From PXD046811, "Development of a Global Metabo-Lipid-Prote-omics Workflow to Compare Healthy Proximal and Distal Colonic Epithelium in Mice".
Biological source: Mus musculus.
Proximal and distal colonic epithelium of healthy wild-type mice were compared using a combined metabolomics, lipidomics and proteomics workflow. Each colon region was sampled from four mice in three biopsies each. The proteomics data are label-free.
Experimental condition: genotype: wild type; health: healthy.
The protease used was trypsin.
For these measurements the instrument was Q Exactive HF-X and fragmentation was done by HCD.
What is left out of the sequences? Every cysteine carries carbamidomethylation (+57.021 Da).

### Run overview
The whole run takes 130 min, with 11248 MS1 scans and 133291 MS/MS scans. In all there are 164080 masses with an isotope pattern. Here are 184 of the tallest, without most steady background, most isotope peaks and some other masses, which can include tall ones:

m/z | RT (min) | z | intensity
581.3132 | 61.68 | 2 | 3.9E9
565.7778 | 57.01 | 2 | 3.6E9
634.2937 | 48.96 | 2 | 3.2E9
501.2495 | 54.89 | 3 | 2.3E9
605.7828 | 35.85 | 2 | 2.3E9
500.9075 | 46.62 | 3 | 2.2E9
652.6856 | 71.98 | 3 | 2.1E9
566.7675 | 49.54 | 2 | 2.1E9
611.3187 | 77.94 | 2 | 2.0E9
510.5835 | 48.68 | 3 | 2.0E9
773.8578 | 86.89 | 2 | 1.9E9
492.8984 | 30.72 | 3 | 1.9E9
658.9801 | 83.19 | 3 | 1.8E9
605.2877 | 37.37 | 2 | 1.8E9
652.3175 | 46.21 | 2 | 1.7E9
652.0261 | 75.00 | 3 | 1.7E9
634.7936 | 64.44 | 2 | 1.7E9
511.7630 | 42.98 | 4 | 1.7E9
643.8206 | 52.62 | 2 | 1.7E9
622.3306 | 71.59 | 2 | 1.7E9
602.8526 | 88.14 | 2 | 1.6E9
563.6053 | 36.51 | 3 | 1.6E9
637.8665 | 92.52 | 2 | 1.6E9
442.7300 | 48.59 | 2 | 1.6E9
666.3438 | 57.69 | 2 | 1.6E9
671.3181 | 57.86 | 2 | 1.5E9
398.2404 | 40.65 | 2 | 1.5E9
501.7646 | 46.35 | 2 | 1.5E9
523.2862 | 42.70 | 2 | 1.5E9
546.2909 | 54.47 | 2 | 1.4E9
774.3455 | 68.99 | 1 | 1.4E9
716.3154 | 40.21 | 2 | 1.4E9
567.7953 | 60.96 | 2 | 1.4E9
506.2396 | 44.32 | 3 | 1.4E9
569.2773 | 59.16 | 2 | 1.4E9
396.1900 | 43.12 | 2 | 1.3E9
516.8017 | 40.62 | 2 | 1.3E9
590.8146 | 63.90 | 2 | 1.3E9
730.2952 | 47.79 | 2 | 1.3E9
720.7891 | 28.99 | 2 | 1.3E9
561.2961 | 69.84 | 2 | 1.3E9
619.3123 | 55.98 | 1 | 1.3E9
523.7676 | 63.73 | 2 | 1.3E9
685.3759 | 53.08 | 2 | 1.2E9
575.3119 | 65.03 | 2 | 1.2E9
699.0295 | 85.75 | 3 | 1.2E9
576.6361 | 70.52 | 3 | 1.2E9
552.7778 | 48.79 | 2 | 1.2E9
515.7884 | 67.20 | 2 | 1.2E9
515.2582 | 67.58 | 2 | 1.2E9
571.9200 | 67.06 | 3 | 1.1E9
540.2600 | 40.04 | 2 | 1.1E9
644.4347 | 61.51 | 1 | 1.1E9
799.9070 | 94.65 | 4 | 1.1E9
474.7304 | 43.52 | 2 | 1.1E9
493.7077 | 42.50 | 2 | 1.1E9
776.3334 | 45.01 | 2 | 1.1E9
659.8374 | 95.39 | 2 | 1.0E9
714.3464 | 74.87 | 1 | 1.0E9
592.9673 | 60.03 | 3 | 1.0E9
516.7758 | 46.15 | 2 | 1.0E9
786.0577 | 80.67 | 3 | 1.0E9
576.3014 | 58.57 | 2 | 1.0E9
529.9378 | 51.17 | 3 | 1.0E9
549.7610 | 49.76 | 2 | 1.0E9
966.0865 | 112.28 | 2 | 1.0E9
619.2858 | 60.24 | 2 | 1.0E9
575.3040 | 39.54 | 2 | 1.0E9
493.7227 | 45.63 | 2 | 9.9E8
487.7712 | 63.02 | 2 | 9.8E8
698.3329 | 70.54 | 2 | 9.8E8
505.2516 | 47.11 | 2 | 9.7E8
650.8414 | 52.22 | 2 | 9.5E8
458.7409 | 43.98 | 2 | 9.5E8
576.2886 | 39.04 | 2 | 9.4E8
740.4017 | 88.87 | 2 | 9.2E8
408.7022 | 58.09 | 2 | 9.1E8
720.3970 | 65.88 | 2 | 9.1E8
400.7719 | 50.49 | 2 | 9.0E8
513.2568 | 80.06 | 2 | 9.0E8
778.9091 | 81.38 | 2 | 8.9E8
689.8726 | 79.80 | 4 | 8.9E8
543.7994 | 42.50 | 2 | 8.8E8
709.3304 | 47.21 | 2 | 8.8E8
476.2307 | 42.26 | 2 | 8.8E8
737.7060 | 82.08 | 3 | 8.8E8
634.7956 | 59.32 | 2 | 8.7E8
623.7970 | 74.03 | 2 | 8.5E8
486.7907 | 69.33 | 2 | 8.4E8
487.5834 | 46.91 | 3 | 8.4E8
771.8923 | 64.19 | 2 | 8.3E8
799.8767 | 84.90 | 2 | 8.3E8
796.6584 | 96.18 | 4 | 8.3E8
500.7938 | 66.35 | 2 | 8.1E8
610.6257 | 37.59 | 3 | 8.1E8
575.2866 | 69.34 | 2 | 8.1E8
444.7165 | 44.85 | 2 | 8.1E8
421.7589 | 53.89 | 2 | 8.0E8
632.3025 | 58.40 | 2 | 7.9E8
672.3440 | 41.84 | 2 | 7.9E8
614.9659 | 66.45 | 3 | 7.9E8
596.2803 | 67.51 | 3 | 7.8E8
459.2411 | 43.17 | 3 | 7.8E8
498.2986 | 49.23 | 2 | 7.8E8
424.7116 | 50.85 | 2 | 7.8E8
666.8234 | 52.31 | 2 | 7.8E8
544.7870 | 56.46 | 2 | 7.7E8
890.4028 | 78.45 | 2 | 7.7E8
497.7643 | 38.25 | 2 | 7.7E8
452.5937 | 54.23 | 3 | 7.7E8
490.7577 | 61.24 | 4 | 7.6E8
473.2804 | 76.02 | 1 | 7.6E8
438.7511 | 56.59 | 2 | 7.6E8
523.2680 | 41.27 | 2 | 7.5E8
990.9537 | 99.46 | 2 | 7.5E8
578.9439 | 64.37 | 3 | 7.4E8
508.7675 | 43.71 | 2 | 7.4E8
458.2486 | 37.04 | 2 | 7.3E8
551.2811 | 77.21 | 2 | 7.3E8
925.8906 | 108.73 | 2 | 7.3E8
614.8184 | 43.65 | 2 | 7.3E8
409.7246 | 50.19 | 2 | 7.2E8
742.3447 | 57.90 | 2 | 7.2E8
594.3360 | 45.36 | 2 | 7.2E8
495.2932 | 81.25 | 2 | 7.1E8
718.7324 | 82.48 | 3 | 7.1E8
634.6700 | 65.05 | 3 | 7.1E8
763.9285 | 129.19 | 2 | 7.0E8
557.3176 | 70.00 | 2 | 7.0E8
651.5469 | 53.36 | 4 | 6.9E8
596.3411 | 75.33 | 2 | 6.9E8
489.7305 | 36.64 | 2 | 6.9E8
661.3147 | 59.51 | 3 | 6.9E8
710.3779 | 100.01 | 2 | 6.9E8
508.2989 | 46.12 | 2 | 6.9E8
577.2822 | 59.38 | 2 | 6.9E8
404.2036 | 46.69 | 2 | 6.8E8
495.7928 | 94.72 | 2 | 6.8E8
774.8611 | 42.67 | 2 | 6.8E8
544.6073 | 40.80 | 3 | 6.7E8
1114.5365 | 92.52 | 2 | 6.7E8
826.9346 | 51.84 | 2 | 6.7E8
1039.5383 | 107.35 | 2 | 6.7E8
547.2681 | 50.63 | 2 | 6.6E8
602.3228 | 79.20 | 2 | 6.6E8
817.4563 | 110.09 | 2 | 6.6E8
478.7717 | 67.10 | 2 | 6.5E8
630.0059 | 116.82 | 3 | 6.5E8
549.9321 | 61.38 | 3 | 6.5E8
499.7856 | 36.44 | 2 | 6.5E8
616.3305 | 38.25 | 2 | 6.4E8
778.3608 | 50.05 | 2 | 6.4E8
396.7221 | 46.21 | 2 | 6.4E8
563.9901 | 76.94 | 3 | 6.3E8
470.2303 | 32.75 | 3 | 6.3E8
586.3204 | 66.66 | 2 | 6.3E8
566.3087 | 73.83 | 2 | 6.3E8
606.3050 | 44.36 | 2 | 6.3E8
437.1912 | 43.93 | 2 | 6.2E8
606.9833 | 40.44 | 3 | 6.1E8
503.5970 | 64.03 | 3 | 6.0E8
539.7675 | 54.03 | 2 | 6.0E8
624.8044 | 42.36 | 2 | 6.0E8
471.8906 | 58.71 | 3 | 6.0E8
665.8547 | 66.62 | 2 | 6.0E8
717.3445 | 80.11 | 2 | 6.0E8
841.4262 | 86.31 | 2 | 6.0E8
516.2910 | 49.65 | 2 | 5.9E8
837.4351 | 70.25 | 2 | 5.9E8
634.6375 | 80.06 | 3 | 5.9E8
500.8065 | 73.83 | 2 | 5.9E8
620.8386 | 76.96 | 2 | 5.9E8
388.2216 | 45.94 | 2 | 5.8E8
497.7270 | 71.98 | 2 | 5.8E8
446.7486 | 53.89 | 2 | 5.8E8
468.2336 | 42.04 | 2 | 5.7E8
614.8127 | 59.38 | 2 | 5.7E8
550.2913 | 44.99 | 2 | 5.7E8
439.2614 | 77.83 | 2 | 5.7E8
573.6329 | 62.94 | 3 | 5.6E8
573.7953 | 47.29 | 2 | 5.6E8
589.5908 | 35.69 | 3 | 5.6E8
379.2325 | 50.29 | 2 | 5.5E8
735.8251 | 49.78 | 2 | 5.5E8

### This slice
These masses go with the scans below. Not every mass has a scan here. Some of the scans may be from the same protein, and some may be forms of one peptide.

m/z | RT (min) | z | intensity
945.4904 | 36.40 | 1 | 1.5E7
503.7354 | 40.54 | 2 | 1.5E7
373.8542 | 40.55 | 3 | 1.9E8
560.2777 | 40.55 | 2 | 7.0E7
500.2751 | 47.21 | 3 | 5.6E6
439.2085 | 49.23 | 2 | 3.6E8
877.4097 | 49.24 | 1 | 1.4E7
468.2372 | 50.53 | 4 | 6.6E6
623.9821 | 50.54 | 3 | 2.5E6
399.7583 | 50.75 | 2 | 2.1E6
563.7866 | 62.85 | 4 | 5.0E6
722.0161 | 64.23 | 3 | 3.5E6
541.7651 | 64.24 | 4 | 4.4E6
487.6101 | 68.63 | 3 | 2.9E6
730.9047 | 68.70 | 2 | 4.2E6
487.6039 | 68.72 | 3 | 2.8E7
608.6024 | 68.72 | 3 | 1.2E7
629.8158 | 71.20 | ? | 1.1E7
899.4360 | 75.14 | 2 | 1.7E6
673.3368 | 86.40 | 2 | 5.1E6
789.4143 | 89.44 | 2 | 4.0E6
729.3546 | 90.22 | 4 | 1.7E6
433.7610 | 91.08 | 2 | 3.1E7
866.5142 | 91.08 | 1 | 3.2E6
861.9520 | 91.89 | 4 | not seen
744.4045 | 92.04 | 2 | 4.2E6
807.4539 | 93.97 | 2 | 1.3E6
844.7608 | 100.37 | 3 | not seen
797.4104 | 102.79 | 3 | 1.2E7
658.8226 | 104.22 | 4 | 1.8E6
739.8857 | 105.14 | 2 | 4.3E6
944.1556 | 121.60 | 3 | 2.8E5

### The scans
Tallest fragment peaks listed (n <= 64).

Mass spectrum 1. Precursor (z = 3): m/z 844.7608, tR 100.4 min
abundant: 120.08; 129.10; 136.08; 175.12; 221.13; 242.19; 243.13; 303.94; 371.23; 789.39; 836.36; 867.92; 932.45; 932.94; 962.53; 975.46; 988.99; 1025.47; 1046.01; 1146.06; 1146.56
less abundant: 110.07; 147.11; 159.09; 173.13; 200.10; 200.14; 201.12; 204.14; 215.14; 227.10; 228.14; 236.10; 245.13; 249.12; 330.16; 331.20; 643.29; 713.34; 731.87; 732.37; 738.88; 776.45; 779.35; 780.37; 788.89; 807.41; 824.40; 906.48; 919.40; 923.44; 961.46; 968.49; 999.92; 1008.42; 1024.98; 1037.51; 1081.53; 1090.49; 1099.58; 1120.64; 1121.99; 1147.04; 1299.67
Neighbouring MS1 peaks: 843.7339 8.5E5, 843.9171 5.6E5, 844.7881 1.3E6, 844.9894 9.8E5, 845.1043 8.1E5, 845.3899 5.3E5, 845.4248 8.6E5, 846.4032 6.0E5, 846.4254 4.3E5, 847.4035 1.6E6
Rank 1: LKEIVADSDVMLKEGYENFFGK (confidence 90%)
Source protein: Cytosolic 5'-nucleotidase 3A (Nt5c3a, Q9D020)
Fragment annotation:
120.08 F immonium
129.10 y(1)-H2O
136.08 Y immonium
147.11 y(1)
204.14 y(2)
242.19 b(2)
371.23 b(3)
961.46 y(8)
975.46 y(17)++
1081.53 y(19)++
1090.49 y(9)
1146.06 y(20)++
1146.56 y(20)++ isotope

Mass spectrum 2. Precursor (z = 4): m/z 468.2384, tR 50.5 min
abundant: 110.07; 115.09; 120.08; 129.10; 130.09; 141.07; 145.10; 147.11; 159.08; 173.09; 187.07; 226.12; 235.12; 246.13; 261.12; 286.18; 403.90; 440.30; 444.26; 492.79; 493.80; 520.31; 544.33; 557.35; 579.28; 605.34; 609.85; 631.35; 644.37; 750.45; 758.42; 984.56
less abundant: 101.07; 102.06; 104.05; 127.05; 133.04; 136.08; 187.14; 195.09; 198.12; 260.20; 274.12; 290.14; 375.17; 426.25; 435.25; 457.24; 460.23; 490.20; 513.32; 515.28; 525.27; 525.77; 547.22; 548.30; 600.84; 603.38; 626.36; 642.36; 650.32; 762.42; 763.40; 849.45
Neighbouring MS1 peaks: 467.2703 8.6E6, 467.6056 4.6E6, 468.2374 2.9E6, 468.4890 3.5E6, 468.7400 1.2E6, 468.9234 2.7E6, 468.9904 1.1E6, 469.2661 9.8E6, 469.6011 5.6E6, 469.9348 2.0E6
Rank 1: CLTDGNPQPHFTINKK (confidence 99%)
Source protein: Cell surface glycoprotein MUC18 (Mcam, Q8R2Y2)
Fragment annotation:
101.07 Q immonium
110.07 H immonium
120.08 F immonium
129.10 y(1)-H2O
130.09 y(1)-NH3
133.04 a(1)
147.11 y(1)
246.13 a(2)
274.12 b(2)
375.17 b(3)
403.90 y(10)+++
435.25 y(7)-H2O++
444.26 y(7)++
460.23 int PQPH
490.20 b(4)
492.79 y(8)++
547.22 b(5)
548.30 y(9)-NH3++
603.38 y(5)
605.34 y(10)++
750.45 y(6)
984.56 y(8)

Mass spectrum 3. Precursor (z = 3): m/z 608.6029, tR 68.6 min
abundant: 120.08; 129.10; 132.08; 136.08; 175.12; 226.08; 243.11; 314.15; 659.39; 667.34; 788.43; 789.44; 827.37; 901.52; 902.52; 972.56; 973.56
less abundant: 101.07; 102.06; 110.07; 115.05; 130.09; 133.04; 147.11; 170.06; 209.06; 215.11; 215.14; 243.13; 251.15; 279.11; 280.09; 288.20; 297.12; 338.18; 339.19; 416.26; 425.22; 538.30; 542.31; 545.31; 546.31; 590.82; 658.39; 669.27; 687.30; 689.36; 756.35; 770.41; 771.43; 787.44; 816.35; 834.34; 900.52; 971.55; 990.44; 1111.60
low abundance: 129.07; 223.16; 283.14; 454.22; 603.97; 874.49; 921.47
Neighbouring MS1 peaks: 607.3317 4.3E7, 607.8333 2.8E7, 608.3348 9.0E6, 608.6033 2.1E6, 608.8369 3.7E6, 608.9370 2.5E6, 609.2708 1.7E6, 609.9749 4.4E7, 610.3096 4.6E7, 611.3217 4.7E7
Rank 1: EDKDAQFYCELSYR (confidence 99%)
Source protein: Cell surface glycoprotein MUC18 (Mcam, Q8R2Y2)
Fragment annotation:
101.07 Q immonium
102.06 a(1)
120.08 F immonium
133.04 C(cam) immonium
136.08 Y immonium
175.12 y(1)
338.18 y(2)
425.22 y(3)
538.30 y(4)
667.34 y(5)
687.30 b(6)
816.35 b(7)-H2O
827.37 y(6)
990.44 y(7)
Looks chimeric with: NQALELEQLR (2+, m/z 607.33): b(2) 243.11, y(2) 288.20, b(3) 314.15, y(3) 416.26, y(4) 545.31, y(5) 658.39, y(6) 787.44, y(7) 900.52, y(8) 971.55

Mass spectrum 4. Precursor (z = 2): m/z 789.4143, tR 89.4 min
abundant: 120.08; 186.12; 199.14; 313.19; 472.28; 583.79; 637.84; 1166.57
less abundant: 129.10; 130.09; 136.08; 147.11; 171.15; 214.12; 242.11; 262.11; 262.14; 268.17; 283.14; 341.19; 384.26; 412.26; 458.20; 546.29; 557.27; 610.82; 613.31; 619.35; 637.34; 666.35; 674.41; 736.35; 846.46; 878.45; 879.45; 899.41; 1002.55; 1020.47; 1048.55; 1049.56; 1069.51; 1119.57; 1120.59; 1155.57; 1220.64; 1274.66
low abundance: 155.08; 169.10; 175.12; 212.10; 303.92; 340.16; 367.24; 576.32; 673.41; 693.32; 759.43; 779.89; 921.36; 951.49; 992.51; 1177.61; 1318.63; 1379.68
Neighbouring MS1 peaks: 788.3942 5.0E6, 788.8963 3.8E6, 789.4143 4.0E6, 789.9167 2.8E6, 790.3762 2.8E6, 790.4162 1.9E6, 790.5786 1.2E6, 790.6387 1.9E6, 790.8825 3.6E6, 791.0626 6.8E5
Rank 1: VVNVPGLYCSGWVK (confidence 99%)
Source protein: NADPH:adrenodoxin oxidoreductase, mitochondrial (Fdxr, Q61578)
Fragment annotation:
129.10 y(1)-H2O
130.09 y(1)-NH3
136.08 Y immonium
147.11 y(1)
155.08 int PG
171.15 a(2)
186.12 int VN-CO
199.14 b(2)
214.12 int VN
268.17 int PGL
313.19 b(3)
367.24 int VPGL
384.26 a(4)
412.26 b(4)
576.32 y(5)
583.79 y(10)++
736.35 y(6)
899.41 y(7)
1069.51 y(9)
1166.57 y(10)
1379.68 y(12)
Looks chimeric with: STGGPGAGLCVFPLDK (2+, m/z 788.39): y(2) 262.14, y(4) 472.28, y(5) 619.35, y(7) 878.45, y(9) 1048.55

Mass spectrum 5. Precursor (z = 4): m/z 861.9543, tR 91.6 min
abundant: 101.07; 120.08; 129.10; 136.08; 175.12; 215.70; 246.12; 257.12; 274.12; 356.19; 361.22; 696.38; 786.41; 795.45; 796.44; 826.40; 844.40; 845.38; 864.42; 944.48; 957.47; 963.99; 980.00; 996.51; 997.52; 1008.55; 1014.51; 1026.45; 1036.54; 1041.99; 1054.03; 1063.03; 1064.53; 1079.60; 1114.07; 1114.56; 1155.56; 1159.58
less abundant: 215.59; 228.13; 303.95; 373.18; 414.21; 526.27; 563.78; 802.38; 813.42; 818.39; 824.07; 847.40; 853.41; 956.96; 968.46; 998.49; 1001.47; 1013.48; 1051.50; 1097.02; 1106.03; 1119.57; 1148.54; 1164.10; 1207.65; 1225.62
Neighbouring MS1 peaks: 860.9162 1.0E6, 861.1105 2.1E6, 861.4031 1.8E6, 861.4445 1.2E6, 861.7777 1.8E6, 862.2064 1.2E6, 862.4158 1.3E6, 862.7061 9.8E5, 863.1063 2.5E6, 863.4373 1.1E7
Rank 1: LQDHYVELQVFKAPEEPTIQANVVGIHVDR (confidence 90%)
Source protein: Cell surface glycoprotein MUC18 (Mcam, Q8R2Y2)
Fragment annotation:
101.07 Q immonium
120.08 F immonium
136.08 Y immonium
175.12 y(1)
526.27 y(4)
563.78 b(9)++
696.38 y(6)
786.41 b(13)++
795.45 y(7)
963.99 b(16)++
998.49 b(8)
1008.55 y(9)
1054.03 b(18)-H2O++
1063.03 b(18)++
1079.60 y(10)
1119.57 b(19)++
1207.65 y(11)
1225.62 b(10)

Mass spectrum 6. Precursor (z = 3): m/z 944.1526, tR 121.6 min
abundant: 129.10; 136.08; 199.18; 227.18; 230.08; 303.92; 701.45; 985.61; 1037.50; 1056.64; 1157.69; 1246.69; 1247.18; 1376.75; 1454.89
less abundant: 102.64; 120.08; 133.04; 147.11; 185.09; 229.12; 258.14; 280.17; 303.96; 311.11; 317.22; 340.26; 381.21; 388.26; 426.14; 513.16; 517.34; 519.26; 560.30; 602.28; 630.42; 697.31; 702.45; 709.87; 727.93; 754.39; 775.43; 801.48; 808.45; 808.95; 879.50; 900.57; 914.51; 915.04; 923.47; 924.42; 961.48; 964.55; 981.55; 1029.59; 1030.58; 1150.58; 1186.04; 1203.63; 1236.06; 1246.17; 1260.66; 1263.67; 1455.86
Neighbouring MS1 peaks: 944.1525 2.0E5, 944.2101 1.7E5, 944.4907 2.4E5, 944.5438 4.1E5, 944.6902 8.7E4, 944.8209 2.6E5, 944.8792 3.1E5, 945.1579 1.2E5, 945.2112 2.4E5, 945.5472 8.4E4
Rank 1: YM(+15.99)DSYDIVLVKEESLEVVNSILQK (confidence 90%)
Source protein: Cytosolic 5'-nucleotidase 3A (Nt5c3a, Q9D020)
Fragment annotation:
129.10 y(1)-H2O
136.08 Y immonium
147.11 y(1)
258.14 y(2)-NH3
311.11 b(2)
388.26 y(3)
426.14 b(3)
513.16 b(4)
801.48 y(7)
808.45 y(14)++
808.95 y(14)++ isotope
900.57 y(8)
914.51 y(16)++
1029.59 y(9)
1260.66 y(22)++

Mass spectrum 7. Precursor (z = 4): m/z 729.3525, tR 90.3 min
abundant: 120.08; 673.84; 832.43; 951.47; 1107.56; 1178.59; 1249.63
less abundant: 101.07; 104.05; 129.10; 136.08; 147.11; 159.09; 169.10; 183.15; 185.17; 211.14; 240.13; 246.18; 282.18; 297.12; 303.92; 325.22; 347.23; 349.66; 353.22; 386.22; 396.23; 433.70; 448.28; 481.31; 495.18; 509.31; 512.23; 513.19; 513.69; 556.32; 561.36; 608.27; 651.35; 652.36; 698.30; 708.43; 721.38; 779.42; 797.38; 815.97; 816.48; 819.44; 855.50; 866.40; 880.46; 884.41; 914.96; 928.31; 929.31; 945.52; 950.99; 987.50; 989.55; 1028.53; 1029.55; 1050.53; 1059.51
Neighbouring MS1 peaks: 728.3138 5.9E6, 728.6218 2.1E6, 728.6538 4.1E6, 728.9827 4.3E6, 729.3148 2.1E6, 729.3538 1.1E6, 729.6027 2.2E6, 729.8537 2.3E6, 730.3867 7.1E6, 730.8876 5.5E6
Rank 1: HYGPGWVSMANAGKDTN(+0.98)GSQFFITTVK (confidence 65%) / HYGPGWVSMAN(+0.98)AGKDTNGSQFFITTVK (confidence 15%)
The fragments leave the site open.
Source protein: Peptidyl-prolyl cis-trans isomerase B (Ppib, P24369), if the peptide is right
Fragment annotation for the first candidate:
101.07 Q immonium
104.05 M immonium
120.08 F immonium
129.10 y(1)-H2O
136.08 Y immonium
147.11 y(1)
159.09 W immonium
246.18 y(2)
347.23 y(3)
349.66 b(6)++
433.70 b(8)-H2O++
448.28 y(4)
512.23 b(5)
561.36 y(5)
698.30 b(6)
708.43 y(6)
797.38 b(7)
855.50 y(7)
866.40 b(8)-H2O
884.41 b(8)
914.96 y(17)++
1059.51 y(20)++

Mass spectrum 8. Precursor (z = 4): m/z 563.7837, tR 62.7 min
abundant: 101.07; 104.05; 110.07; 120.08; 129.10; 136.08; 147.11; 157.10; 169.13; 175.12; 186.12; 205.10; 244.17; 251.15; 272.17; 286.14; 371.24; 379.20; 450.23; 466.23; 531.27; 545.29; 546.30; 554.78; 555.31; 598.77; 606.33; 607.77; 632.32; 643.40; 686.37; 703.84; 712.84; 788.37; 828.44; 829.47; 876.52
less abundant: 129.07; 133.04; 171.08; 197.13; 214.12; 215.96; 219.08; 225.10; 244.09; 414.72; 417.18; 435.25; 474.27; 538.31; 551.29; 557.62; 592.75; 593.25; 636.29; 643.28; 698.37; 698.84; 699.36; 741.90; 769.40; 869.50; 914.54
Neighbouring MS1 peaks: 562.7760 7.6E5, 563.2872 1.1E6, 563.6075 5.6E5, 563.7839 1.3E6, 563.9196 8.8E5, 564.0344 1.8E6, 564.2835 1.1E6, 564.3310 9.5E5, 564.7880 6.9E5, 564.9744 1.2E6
Rank 1: EAEHHCLLHSPIPVTCPVR (confidence 90%)
Source protein: Palmitoyl-protein thioesterase ABHD10, mitochondrial (Abhd10, Q6PE15)
Fragment annotation:
110.07 H immonium
133.04 C(cam) immonium
175.12 y(1)
186.12 y(3)++
371.24 y(3)
414.72 y(7)++
531.27 y(4)
598.77 b(10)-H2O++
607.77 b(10)++
632.32 y(5)
703.84 b(12)-H2O++
712.84 b(12)++
828.44 y(7)

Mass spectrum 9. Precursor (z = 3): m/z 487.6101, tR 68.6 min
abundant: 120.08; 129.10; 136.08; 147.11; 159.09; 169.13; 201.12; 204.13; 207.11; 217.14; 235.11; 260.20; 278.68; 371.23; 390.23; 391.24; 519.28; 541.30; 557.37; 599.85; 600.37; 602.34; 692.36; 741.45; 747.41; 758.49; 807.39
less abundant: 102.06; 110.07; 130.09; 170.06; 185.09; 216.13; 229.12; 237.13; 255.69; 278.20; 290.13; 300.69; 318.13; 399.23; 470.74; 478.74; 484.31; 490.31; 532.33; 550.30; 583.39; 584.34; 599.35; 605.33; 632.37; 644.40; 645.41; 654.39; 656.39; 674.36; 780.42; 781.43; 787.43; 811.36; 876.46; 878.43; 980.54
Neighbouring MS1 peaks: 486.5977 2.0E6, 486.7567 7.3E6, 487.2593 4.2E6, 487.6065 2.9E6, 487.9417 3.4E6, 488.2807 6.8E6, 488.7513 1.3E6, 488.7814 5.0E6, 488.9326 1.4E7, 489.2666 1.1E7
Rank 1: LKEIVADSDVMLK (confidence 90%)
Source protein: Cytosolic 5'-nucleotidase 3A (Nt5c3a, Q9D020)
Fragment annotation:
102.06 E immonium
129.10 y(1)-H2O
130.09 y(1)-NH3
147.11 y(1)
260.20 y(2)
371.23 b(3)
391.24 y(3)
399.23 int IVAD
484.31 b(4)
490.31 y(4)
583.39 b(5)
605.33 y(5)
674.36 y(12)++
692.36 y(6)
807.39 y(7)
878.43 y(8)

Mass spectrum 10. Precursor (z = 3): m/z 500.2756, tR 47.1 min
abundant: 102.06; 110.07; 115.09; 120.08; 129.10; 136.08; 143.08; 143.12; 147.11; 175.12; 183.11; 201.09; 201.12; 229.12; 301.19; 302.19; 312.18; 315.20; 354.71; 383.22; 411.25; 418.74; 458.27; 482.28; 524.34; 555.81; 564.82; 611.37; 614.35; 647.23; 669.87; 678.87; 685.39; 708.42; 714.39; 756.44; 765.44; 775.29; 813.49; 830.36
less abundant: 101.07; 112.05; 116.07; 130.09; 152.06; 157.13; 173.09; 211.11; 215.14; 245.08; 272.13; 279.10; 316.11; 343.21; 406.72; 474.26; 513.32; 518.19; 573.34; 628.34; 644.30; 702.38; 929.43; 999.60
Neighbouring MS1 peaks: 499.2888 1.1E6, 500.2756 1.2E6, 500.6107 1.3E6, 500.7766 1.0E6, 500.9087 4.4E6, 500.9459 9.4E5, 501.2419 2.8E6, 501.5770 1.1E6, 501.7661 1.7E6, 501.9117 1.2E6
Rank 1: AAEVESVKEQLPAK (confidence 99%)
Source protein: Microtubule-associated protein 4 (Map4, P27546)
Fragment annotation:
101.07 Q immonium
102.06 E immonium
115.09 a(2)
129.10 y(1)-H2O
130.09 y(1)-NH3
143.08 b(2)
147.11 y(1)
201.12 y(2)-NH3
272.13 b(3)
315.20 y(3)
555.81 y(10)-H2O++
564.82 y(10)++
614.35 y(11)++
669.87 y(12)-H2O++
678.87 y(12)++
685.39 y(6)
714.39 y(13)++
813.49 y(7)
999.60 y(9)
Looks chimeric with: QEYDEAGPSIVHR (3+, m/z 500.91): y(1) 175.12, y(2) 312.18, y(3) 411.25, y(4) 524.34, y(5) 611.37, y(6) 708.42, y(7) 765.44

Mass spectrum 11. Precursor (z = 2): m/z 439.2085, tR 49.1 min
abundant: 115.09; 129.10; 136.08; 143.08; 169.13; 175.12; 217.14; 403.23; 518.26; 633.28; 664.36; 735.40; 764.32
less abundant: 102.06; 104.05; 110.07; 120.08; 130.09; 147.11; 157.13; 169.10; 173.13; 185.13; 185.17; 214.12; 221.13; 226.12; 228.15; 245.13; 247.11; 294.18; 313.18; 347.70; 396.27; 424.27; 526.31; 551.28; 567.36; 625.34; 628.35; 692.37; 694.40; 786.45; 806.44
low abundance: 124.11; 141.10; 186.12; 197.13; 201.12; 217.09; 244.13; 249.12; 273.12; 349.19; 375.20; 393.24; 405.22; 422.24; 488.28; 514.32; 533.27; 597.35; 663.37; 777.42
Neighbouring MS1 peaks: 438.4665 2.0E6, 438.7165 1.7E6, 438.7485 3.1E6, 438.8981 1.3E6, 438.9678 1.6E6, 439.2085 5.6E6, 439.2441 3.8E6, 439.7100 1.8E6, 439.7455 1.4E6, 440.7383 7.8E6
Rank 1: LMDDLDR (confidence 99%)
Source protein: Protein S100-A6 (S100a6, P14069)
Fragment annotation:
104.05 M immonium
175.12 y(1)
217.14 a(2)
245.13 b(2)
273.12 y(2)-NH3
403.23 y(3)
518.26 y(4)
633.28 y(5)
764.32 y(6)
Looks chimeric with: AAALEQFK (2+, m/z 439.24): b(2) 143.08, y(1) 147.11, b(3) 214.12, y(2) 294.18, y(3) 422.24, y(4) 551.28, y(6) 735.40, y(7) 806.44

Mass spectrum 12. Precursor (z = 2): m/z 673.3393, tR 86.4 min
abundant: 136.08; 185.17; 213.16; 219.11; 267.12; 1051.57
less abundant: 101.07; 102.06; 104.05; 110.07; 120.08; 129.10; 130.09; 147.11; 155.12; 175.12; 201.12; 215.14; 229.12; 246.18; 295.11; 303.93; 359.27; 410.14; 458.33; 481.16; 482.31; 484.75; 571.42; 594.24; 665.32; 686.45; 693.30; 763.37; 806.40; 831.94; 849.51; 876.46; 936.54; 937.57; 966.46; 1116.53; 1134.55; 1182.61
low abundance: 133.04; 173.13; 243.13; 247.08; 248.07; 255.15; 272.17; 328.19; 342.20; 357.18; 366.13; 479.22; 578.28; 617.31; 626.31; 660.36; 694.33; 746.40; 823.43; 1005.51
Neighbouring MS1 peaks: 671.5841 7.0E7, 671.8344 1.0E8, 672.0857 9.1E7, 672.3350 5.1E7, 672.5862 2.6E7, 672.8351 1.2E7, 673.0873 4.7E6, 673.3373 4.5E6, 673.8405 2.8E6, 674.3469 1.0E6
Rank 1: YMDSYDIVLVK (confidence 99%)
Source protein: Cytosolic 5'-nucleotidase 3A (Nt5c3a, Q9D020)
Fragment annotation:
104.05 M immonium
129.10 y(1)-H2O
130.09 y(1)-NH3
136.08 Y immonium
147.11 y(1)
185.17 int IV-CO
201.12 int DI-CO
213.16 int IV
229.12 int DI
246.18 y(2)
247.08 int MD
267.12 a(2)
295.11 b(2)
328.19 int DIV
359.27 y(3)
366.13 int DSY
410.14 b(3)
458.33 y(4)
479.22 int SYDI
481.16 int DSYD
571.42 y(5)
686.45 y(6)
849.51 y(7)
936.54 y(8)
1051.57 y(9)
1182.61 y(10)

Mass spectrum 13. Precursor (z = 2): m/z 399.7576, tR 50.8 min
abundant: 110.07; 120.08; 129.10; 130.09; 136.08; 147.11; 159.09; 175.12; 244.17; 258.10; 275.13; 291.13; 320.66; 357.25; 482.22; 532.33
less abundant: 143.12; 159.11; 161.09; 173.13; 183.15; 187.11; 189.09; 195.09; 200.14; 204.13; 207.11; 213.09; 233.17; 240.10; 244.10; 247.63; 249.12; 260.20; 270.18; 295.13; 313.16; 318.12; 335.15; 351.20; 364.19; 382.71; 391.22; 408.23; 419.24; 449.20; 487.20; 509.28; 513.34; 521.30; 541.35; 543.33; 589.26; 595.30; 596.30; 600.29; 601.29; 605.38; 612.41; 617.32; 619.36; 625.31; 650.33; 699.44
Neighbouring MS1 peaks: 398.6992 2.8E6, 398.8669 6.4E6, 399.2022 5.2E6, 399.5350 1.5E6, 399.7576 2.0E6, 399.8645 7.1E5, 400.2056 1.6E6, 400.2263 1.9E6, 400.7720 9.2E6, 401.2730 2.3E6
Rank 1: VSVAVVPK (confidence 90%)
Source protein: Inositol 1,4,5-triphosphate receptor associated 1 (Irag1, Q9WUX5)
Fragment annotation:
129.10 y(1)-H2O
130.09 y(1)-NH3
147.11 y(1)
159.11 a(2)
187.11 b(2)
244.17 y(2)
513.34 y(5)
612.41 y(6)
699.44 y(7)
Looks chimeric with: HHPDLIFCR (3+, m/z 398.87): y(1) 175.12, b(2) 275.13, y(2) 335.15, y(3) 482.22, b(4) 487.20, y(4) 595.30, b(5) 600.29

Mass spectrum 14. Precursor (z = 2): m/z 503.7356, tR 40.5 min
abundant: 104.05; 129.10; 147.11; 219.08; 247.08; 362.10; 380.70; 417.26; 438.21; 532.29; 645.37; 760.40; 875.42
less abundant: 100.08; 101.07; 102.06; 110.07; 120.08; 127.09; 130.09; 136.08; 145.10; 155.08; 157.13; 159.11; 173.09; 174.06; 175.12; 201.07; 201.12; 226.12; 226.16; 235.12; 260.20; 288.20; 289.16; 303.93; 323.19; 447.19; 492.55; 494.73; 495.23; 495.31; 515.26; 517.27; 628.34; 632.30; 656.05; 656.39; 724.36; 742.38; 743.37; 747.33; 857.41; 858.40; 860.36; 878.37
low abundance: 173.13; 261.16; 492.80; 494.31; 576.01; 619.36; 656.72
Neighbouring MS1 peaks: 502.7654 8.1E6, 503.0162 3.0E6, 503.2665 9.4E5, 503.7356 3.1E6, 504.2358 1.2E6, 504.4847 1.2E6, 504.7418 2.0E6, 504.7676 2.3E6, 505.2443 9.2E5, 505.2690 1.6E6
Rank 1: MDDLDRNK (confidence 99%)
Source protein: Protein S100-A6 (S100a6, P14069)
Fragment annotation:
104.05 M immonium
129.10 y(1)-H2O
130.09 y(1)-NH3
147.11 y(1)
219.08 a(2)
247.08 b(2)
261.16 y(2)
323.19 y(5)++
362.10 b(3)
380.70 y(6)++
417.26 y(3)
438.21 y(7)++
494.73 precursor-H2O++
495.23 precursor-NH3++
515.26 y(4)-NH3
532.29 y(4)
628.34 y(5)-NH3
645.37 y(5)
743.37 y(6)-NH3
760.40 y(6)
857.41 y(7)-H2O
858.40 y(7)-NH3
860.36 b(7)
875.42 y(7)

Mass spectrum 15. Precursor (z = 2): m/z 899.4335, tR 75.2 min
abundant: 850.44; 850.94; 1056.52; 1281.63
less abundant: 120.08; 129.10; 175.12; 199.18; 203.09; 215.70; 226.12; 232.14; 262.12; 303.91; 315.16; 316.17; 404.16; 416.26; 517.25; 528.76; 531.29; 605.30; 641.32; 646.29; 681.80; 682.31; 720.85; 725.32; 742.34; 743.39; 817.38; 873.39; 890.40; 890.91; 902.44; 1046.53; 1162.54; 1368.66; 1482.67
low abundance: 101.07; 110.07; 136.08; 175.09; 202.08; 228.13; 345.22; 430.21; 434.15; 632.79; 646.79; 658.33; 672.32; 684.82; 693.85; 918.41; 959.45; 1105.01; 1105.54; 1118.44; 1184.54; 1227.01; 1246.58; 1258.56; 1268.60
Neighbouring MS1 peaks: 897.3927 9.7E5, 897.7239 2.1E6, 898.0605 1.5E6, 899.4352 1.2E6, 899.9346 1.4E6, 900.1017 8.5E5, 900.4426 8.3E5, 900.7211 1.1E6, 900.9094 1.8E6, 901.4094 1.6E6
Rank 1: MALNSPQPGPAEMELGR (confidence 99%)
Source protein: Inositol 1,4,5-triphosphate receptor associated 1 (Irag1, Q9WUX5)
Fragment annotation:
101.07 Q immonium
175.09 a(2)
175.12 y(1)
202.08 int NS
203.09 b(2)
226.12 int PQ
228.13 int LN
232.14 y(2)
315.16 int LNS
316.17 b(3)
345.22 y(3)
430.21 b(4)
517.25 b(5)
528.76 y(10)++
605.30 y(5)
632.79 y(12)-NH3++
641.32 y(12)++
684.82 y(13)++
725.32 b(7)-NH3
890.91 precursor-NH3++
902.44 y(8)
959.45 y(9)
1046.53 b(11)-H2O
1056.52 y(10)
1281.63 y(12)
1368.66 y(13)

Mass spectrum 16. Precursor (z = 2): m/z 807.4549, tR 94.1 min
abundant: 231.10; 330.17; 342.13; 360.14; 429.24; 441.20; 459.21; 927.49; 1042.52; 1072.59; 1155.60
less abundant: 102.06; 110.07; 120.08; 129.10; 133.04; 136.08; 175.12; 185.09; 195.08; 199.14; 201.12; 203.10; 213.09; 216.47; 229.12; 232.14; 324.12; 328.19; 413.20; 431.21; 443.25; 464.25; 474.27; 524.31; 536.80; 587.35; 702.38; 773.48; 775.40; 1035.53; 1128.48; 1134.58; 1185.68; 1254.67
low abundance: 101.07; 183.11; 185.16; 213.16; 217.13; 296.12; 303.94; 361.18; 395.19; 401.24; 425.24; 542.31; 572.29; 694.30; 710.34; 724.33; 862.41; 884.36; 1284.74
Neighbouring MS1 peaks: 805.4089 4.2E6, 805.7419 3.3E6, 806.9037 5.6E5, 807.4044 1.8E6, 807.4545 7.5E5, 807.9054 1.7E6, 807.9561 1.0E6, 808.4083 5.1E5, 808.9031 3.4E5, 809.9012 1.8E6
Rank 1: TEVVLPSDPITTLTK (confidence 85%)
Source protein: Microtubule-associated protein 4 (Map4, P27546)
Fragment annotation:
102.06 E immonium
129.10 y(1)-H2O
203.10 a(2)
213.09 b(2)-H2O
231.10 b(2)
328.19 int EVV
330.17 b(3)
401.24 a(4)
413.20 int LPSD
429.24 b(4)
524.31 b(5)-H2O
536.80 y(10)++
542.31 b(5)
773.48 y(7)
1072.59 y(10)
1185.68 y(11)
1284.74 y(12)

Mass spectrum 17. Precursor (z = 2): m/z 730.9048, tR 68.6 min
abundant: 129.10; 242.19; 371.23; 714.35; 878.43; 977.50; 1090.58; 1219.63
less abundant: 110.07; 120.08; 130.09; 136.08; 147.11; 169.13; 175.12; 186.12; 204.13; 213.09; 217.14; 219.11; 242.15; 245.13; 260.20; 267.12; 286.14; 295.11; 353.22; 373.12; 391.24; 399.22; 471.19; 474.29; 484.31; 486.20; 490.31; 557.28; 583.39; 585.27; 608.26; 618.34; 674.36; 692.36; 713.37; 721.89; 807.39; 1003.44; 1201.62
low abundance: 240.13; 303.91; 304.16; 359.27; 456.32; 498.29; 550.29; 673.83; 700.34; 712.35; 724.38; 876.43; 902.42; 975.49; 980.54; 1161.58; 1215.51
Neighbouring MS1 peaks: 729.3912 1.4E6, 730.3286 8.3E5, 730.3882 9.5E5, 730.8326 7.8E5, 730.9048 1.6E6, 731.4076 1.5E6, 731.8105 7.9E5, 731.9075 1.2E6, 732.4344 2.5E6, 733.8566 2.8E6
The same neutral mass as scan 9, at another charge and at about the same time. Recurring here: that scan's y(1), y(2), y(3), y(4), y(6), y(7), y(8) and y(12)++.
Rank 1: LKEIVADSDVMLK (confidence 99%)
Source protein: Cytosolic 5'-nucleotidase 3A (Nt5c3a, Q9D020)
Fragment annotation:
129.10 y(1)-H2O
130.09 y(1)-NH3
147.11 y(1)
217.14 int ML-CO
242.19 b(2)
245.13 int ML
260.20 y(2)
286.14 int VAD
353.22 b(3)-H2O
371.23 b(3)
391.24 y(3)
399.22 int IVAD
456.32 a(4)
484.31 b(4)
490.31 y(4)
583.39 b(5)
674.36 y(12)++
692.36 y(6)
721.89 precursor-H2O++
807.39 y(7)
878.43 y(8)
977.50 y(9)
1090.58 y(10)
1201.62 b(11)
1219.63 y(11)

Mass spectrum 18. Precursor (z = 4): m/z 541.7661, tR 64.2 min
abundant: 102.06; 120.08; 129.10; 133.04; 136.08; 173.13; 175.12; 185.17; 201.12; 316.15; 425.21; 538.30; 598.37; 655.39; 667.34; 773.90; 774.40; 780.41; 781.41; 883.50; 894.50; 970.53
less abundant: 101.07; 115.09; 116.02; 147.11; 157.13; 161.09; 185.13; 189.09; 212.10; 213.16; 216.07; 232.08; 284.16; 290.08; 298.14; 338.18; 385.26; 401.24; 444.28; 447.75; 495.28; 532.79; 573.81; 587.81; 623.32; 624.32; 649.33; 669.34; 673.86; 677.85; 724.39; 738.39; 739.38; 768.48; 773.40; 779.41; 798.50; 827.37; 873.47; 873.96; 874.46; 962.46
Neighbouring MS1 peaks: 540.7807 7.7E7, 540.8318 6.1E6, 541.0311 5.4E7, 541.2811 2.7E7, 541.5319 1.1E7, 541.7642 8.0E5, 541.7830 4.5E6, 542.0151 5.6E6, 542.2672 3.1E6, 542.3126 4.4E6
Relative to scan 3, the neutral mass is about 340.25 Da heavier. The peaks in common include scan 3's y(1), y(2), y(3), y(4), y(5) and y(6).
Rank 1: LVKEDKDAQFYCELSYR (confidence 99%)
Source protein: Cell surface glycoprotein MUC18 (Mcam, Q8R2Y2)
Fragment annotation:
101.07 Q immonium
102.06 E immonium
120.08 F immonium
133.04 C(cam) immonium
136.08 Y immonium
175.12 y(1)
185.17 a(2)
213.16 b(2)
284.16 b(5)-H2O++
338.18 y(2)
425.21 y(3)
538.30 y(4)
587.81 b(10)++
649.33 y(5)-H2O
667.34 y(5)
669.34 b(11)++
827.37 y(6)
Looks chimeric with: ISDLGGGVPLR (2+, m/z 542.31): b(2) 201.12, b(3) 316.15, y(3) 385.26, y(6) 598.37, y(7) 655.39, y(8) 768.48, y(9) 883.50, y(10) 970.53

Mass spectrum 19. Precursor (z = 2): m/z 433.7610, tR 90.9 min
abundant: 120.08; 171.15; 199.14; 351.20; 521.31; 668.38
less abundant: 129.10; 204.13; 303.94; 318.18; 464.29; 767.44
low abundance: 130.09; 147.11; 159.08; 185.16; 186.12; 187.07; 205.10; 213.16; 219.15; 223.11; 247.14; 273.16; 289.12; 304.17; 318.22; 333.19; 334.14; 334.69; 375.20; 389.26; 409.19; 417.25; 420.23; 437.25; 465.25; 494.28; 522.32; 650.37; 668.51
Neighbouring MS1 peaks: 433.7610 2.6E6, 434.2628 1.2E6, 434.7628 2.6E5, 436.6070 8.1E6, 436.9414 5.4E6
Rank 1: VVFGLFGK (confidence 99%)
Source protein: Peptidyl-prolyl cis-trans isomerase B (Ppib, P24369)
Fragment annotation:
120.08 F immonium
129.10 y(1)-H2O
130.09 y(1)-NH3
147.11 y(1)
171.15 a(2)
186.12 y(2)-H2O
199.14 b(2)
204.13 y(2)
205.10 int FG
219.15 int VF-CO
247.14 int VF
304.17 int VFG
318.18 int FGL
318.22 a(3)
333.19 y(3)-H2O
334.69 y(6)++
351.20 y(3)
375.20 int GLFG
417.25 int VFGL
464.29 y(4)
465.25 int FGLF
521.31 y(5)
668.38 y(6)
767.44 y(7)

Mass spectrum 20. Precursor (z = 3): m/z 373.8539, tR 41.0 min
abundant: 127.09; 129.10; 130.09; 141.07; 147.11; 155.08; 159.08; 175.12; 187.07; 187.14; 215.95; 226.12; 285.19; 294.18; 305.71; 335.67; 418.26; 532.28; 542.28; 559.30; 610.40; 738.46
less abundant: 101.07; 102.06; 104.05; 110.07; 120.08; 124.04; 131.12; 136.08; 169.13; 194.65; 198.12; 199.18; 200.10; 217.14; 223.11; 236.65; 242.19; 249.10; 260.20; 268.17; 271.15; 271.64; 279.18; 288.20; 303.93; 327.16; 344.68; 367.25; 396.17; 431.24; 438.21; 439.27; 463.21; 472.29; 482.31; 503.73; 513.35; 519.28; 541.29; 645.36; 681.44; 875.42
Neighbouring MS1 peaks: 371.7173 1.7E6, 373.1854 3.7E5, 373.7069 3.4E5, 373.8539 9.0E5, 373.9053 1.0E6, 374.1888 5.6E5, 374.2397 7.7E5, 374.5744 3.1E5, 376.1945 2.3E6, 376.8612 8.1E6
Relative to scan 14, this peptide measures about 113.08 Da heavier. The two peak together, so the shorter may have broken off the longer in the ion source. The peaks in common include scan 14's y(1), y(5), y(7) and y(7)++.
Rank 1: LMDDLDRNK (confidence 90%)
Source protein: Protein S100-A6 (S100a6, P14069)
Fragment annotation:
104.05 M immonium
129.10 y(1)-H2O
130.09 y(1)-NH3
147.11 y(1)
217.14 a(2)
438.21 y(7)++
503.73 y(8)++
645.36 y(5)
875.42 y(7)

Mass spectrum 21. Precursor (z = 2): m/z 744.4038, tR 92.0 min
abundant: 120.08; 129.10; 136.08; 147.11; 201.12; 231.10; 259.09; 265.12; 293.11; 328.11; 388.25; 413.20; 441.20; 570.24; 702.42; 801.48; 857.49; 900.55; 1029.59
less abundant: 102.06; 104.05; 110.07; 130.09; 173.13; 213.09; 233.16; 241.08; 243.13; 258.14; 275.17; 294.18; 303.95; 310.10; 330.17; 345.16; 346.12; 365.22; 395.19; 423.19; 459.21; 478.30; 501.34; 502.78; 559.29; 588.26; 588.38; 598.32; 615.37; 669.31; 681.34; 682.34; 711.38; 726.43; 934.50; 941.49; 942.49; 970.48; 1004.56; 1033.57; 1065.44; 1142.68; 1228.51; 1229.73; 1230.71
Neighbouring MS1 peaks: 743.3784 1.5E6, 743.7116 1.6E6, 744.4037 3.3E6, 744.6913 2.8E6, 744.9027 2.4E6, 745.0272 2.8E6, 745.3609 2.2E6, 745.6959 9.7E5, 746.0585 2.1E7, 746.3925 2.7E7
Compared with scan 6, this peptide measures about 1342.64 Da lighter. Shared peaks include scan 6's y(1), y(3), y(7), y(8) and y(9).
Rank 1: EESLEVVNSILQK (confidence 99%)
Source protein: Cytosolic 5'-nucleotidase 3A (Nt5c3a, Q9D020)
Fragment annotation:
102.06 a(1)
129.10 y(1)-H2O
130.09 y(1)-NH3
147.11 y(1)
173.13 int SL-CO
201.12 int SL
231.10 a(2)
241.08 b(2)-H2O
243.13 int LE
258.14 y(2)-NH3
259.09 b(2)
275.17 y(2)
328.11 b(3)-H2O
330.17 int ESL
346.12 b(3)
388.25 y(3)
441.20 b(4)-H2O
459.21 b(4)
501.34 y(4)
570.24 b(5)-H2O
588.26 b(5)
588.38 y(5)
615.37 y(11)++
669.31 b(6)-H2O
702.42 y(6)
801.48 y(7)
900.55 y(8)
1029.59 y(9)
1142.68 y(10)
1229.73 y(11)

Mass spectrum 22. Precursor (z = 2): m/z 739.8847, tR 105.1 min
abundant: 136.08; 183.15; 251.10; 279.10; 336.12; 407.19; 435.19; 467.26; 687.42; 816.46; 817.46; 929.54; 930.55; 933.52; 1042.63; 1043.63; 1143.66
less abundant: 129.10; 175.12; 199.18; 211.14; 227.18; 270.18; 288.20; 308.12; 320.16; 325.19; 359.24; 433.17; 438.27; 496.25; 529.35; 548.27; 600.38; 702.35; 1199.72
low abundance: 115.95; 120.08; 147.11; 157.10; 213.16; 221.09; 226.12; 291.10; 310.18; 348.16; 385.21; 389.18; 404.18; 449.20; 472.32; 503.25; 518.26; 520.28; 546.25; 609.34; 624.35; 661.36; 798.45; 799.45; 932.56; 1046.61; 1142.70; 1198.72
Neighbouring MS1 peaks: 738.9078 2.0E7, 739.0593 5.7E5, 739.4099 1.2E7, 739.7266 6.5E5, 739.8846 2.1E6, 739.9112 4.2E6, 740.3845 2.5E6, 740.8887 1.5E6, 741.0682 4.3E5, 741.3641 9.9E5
Rank 1: N(+0.98)GYPIPQVLWYK (confidence 95%)
Source protein: Cell surface glycoprotein MUC18 (Mcam, Q8R2Y2)
Fragment annotation:
129.10 y(1)-H2O
136.08 Y immonium
147.11 y(1)
308.12 a(3)
310.18 y(2)
325.19 int PQV
336.12 b(3)
433.17 b(4)
438.27 int IPQV
467.26 y(7)++
496.25 y(3)
518.26 a(5)
546.25 b(5)
609.34 y(4)
624.35 int PQVLW
933.52 y(7)
1046.61 y(8)
1143.66 y(9)

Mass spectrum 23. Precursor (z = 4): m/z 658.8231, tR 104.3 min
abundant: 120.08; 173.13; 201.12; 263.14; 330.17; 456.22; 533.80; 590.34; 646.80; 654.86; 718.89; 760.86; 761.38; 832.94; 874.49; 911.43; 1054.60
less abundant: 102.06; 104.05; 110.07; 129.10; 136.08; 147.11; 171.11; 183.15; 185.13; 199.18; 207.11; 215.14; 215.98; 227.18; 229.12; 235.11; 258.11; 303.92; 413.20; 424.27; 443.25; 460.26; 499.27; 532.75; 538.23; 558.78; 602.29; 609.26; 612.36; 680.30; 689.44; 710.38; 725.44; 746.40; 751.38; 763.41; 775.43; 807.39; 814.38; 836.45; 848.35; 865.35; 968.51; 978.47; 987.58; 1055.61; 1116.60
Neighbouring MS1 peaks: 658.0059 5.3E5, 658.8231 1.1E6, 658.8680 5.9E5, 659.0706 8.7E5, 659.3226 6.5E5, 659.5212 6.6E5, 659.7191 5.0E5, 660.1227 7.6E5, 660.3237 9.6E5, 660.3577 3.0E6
Rank 1: unknown

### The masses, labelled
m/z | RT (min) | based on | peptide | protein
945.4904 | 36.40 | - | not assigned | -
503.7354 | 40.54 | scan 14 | MDDLDRNK | S100a6
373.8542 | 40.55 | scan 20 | LMDDLDRNK | S100a6
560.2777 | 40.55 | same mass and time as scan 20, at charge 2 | LMDDLDRNK | S100a6
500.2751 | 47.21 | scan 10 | AAEVESVKEQLPAK | Map4
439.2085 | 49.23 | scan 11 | LMDDLDR | S100a6
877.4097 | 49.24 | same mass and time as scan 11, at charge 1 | LMDDLDR | S100a6
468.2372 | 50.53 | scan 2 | CLTDGNPQPHFTINKK | Mcam
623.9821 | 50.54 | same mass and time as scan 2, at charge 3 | CLTDGNPQPHFTINKK | Mcam
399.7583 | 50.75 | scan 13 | VSVAVVPK | Irag1
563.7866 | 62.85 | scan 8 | EAEHHCLLHSPIPVTCPVR | Abhd10
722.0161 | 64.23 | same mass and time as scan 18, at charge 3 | LVKEDKDAQFYCELSYR | Mcam
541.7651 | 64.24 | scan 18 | LVKEDKDAQFYCELSYR | Mcam
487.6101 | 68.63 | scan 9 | LKEIVADSDVMLK | Nt5c3a
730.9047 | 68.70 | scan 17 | LKEIVADSDVMLK | Nt5c3a
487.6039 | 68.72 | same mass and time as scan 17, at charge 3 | LKEIVADSDVMLK | Nt5c3a
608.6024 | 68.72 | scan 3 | EDKDAQFYCELSYR | Mcam
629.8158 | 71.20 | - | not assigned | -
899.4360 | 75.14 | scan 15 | MALNSPQPGPAEMELGR | Irag1
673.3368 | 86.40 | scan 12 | YMDSYDIVLVK | Nt5c3a
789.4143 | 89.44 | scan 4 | VVNVPGLYCSGWVK | Fdxr
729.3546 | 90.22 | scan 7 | HYGPGWVSMANAGKDTN(+0.98)GSQFFITTVK (uncertain) | Ppib, if the peptide is right
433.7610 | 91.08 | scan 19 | VVFGLFGK | Ppib
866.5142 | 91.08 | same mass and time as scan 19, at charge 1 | VVFGLFGK | Ppib
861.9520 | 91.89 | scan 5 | LQDHYVELQVFKAPEEPTIQANVVGIHVDR | Mcam
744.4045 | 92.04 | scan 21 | EESLEVVNSILQK | Nt5c3a
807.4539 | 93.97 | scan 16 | TEVVLPSDPITTLTK | Map4
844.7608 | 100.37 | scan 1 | LKEIVADSDVMLKEGYENFFGK | Nt5c3a
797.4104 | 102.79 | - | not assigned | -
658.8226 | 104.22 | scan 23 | not assigned | -
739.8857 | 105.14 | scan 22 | N(+0.98)GYPIPQVLWYK | Mcam
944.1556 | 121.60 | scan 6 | YM(+15.99)DSYDIVLVKEESLEVVNSILQK | Nt5c3a

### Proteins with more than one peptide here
- Scans 1, 6, 9, 12, 17 and 21: 5 peptides of Cytosolic 5'-nucleotidase 3A (Nt5c3a, Q9D020). These scans cover residues 165-186 and 306-329 of its 331 residues.
- Scans 2, 3, 5, 18 and 22: 5 peptides of Cell surface glycoprotein MUC18 (Mcam, Q8R2Y2). These scans cover residues 125-154, 167-178, 214-230 and 274-289 of its 648 residues.
- Scans 10 and 16: 2 peptides of Microtubule-associated protein 4 (Map4, P27546). These scans cover residues 226-239 and 416-430 of its 1125 residues.
- Scans 11, 14 and 20: 3 peptides of Protein S100-A6 (S100a6, P14069). These scans cover residues 56-64 of its 89 residues.
- Scans 13 and 15: 2 peptides of Inositol 1,4,5-triphosphate receptor associated 1 (Irag1, Q9WUX5). These scans cover residues 304-320 and 682-689 of its 899 residues.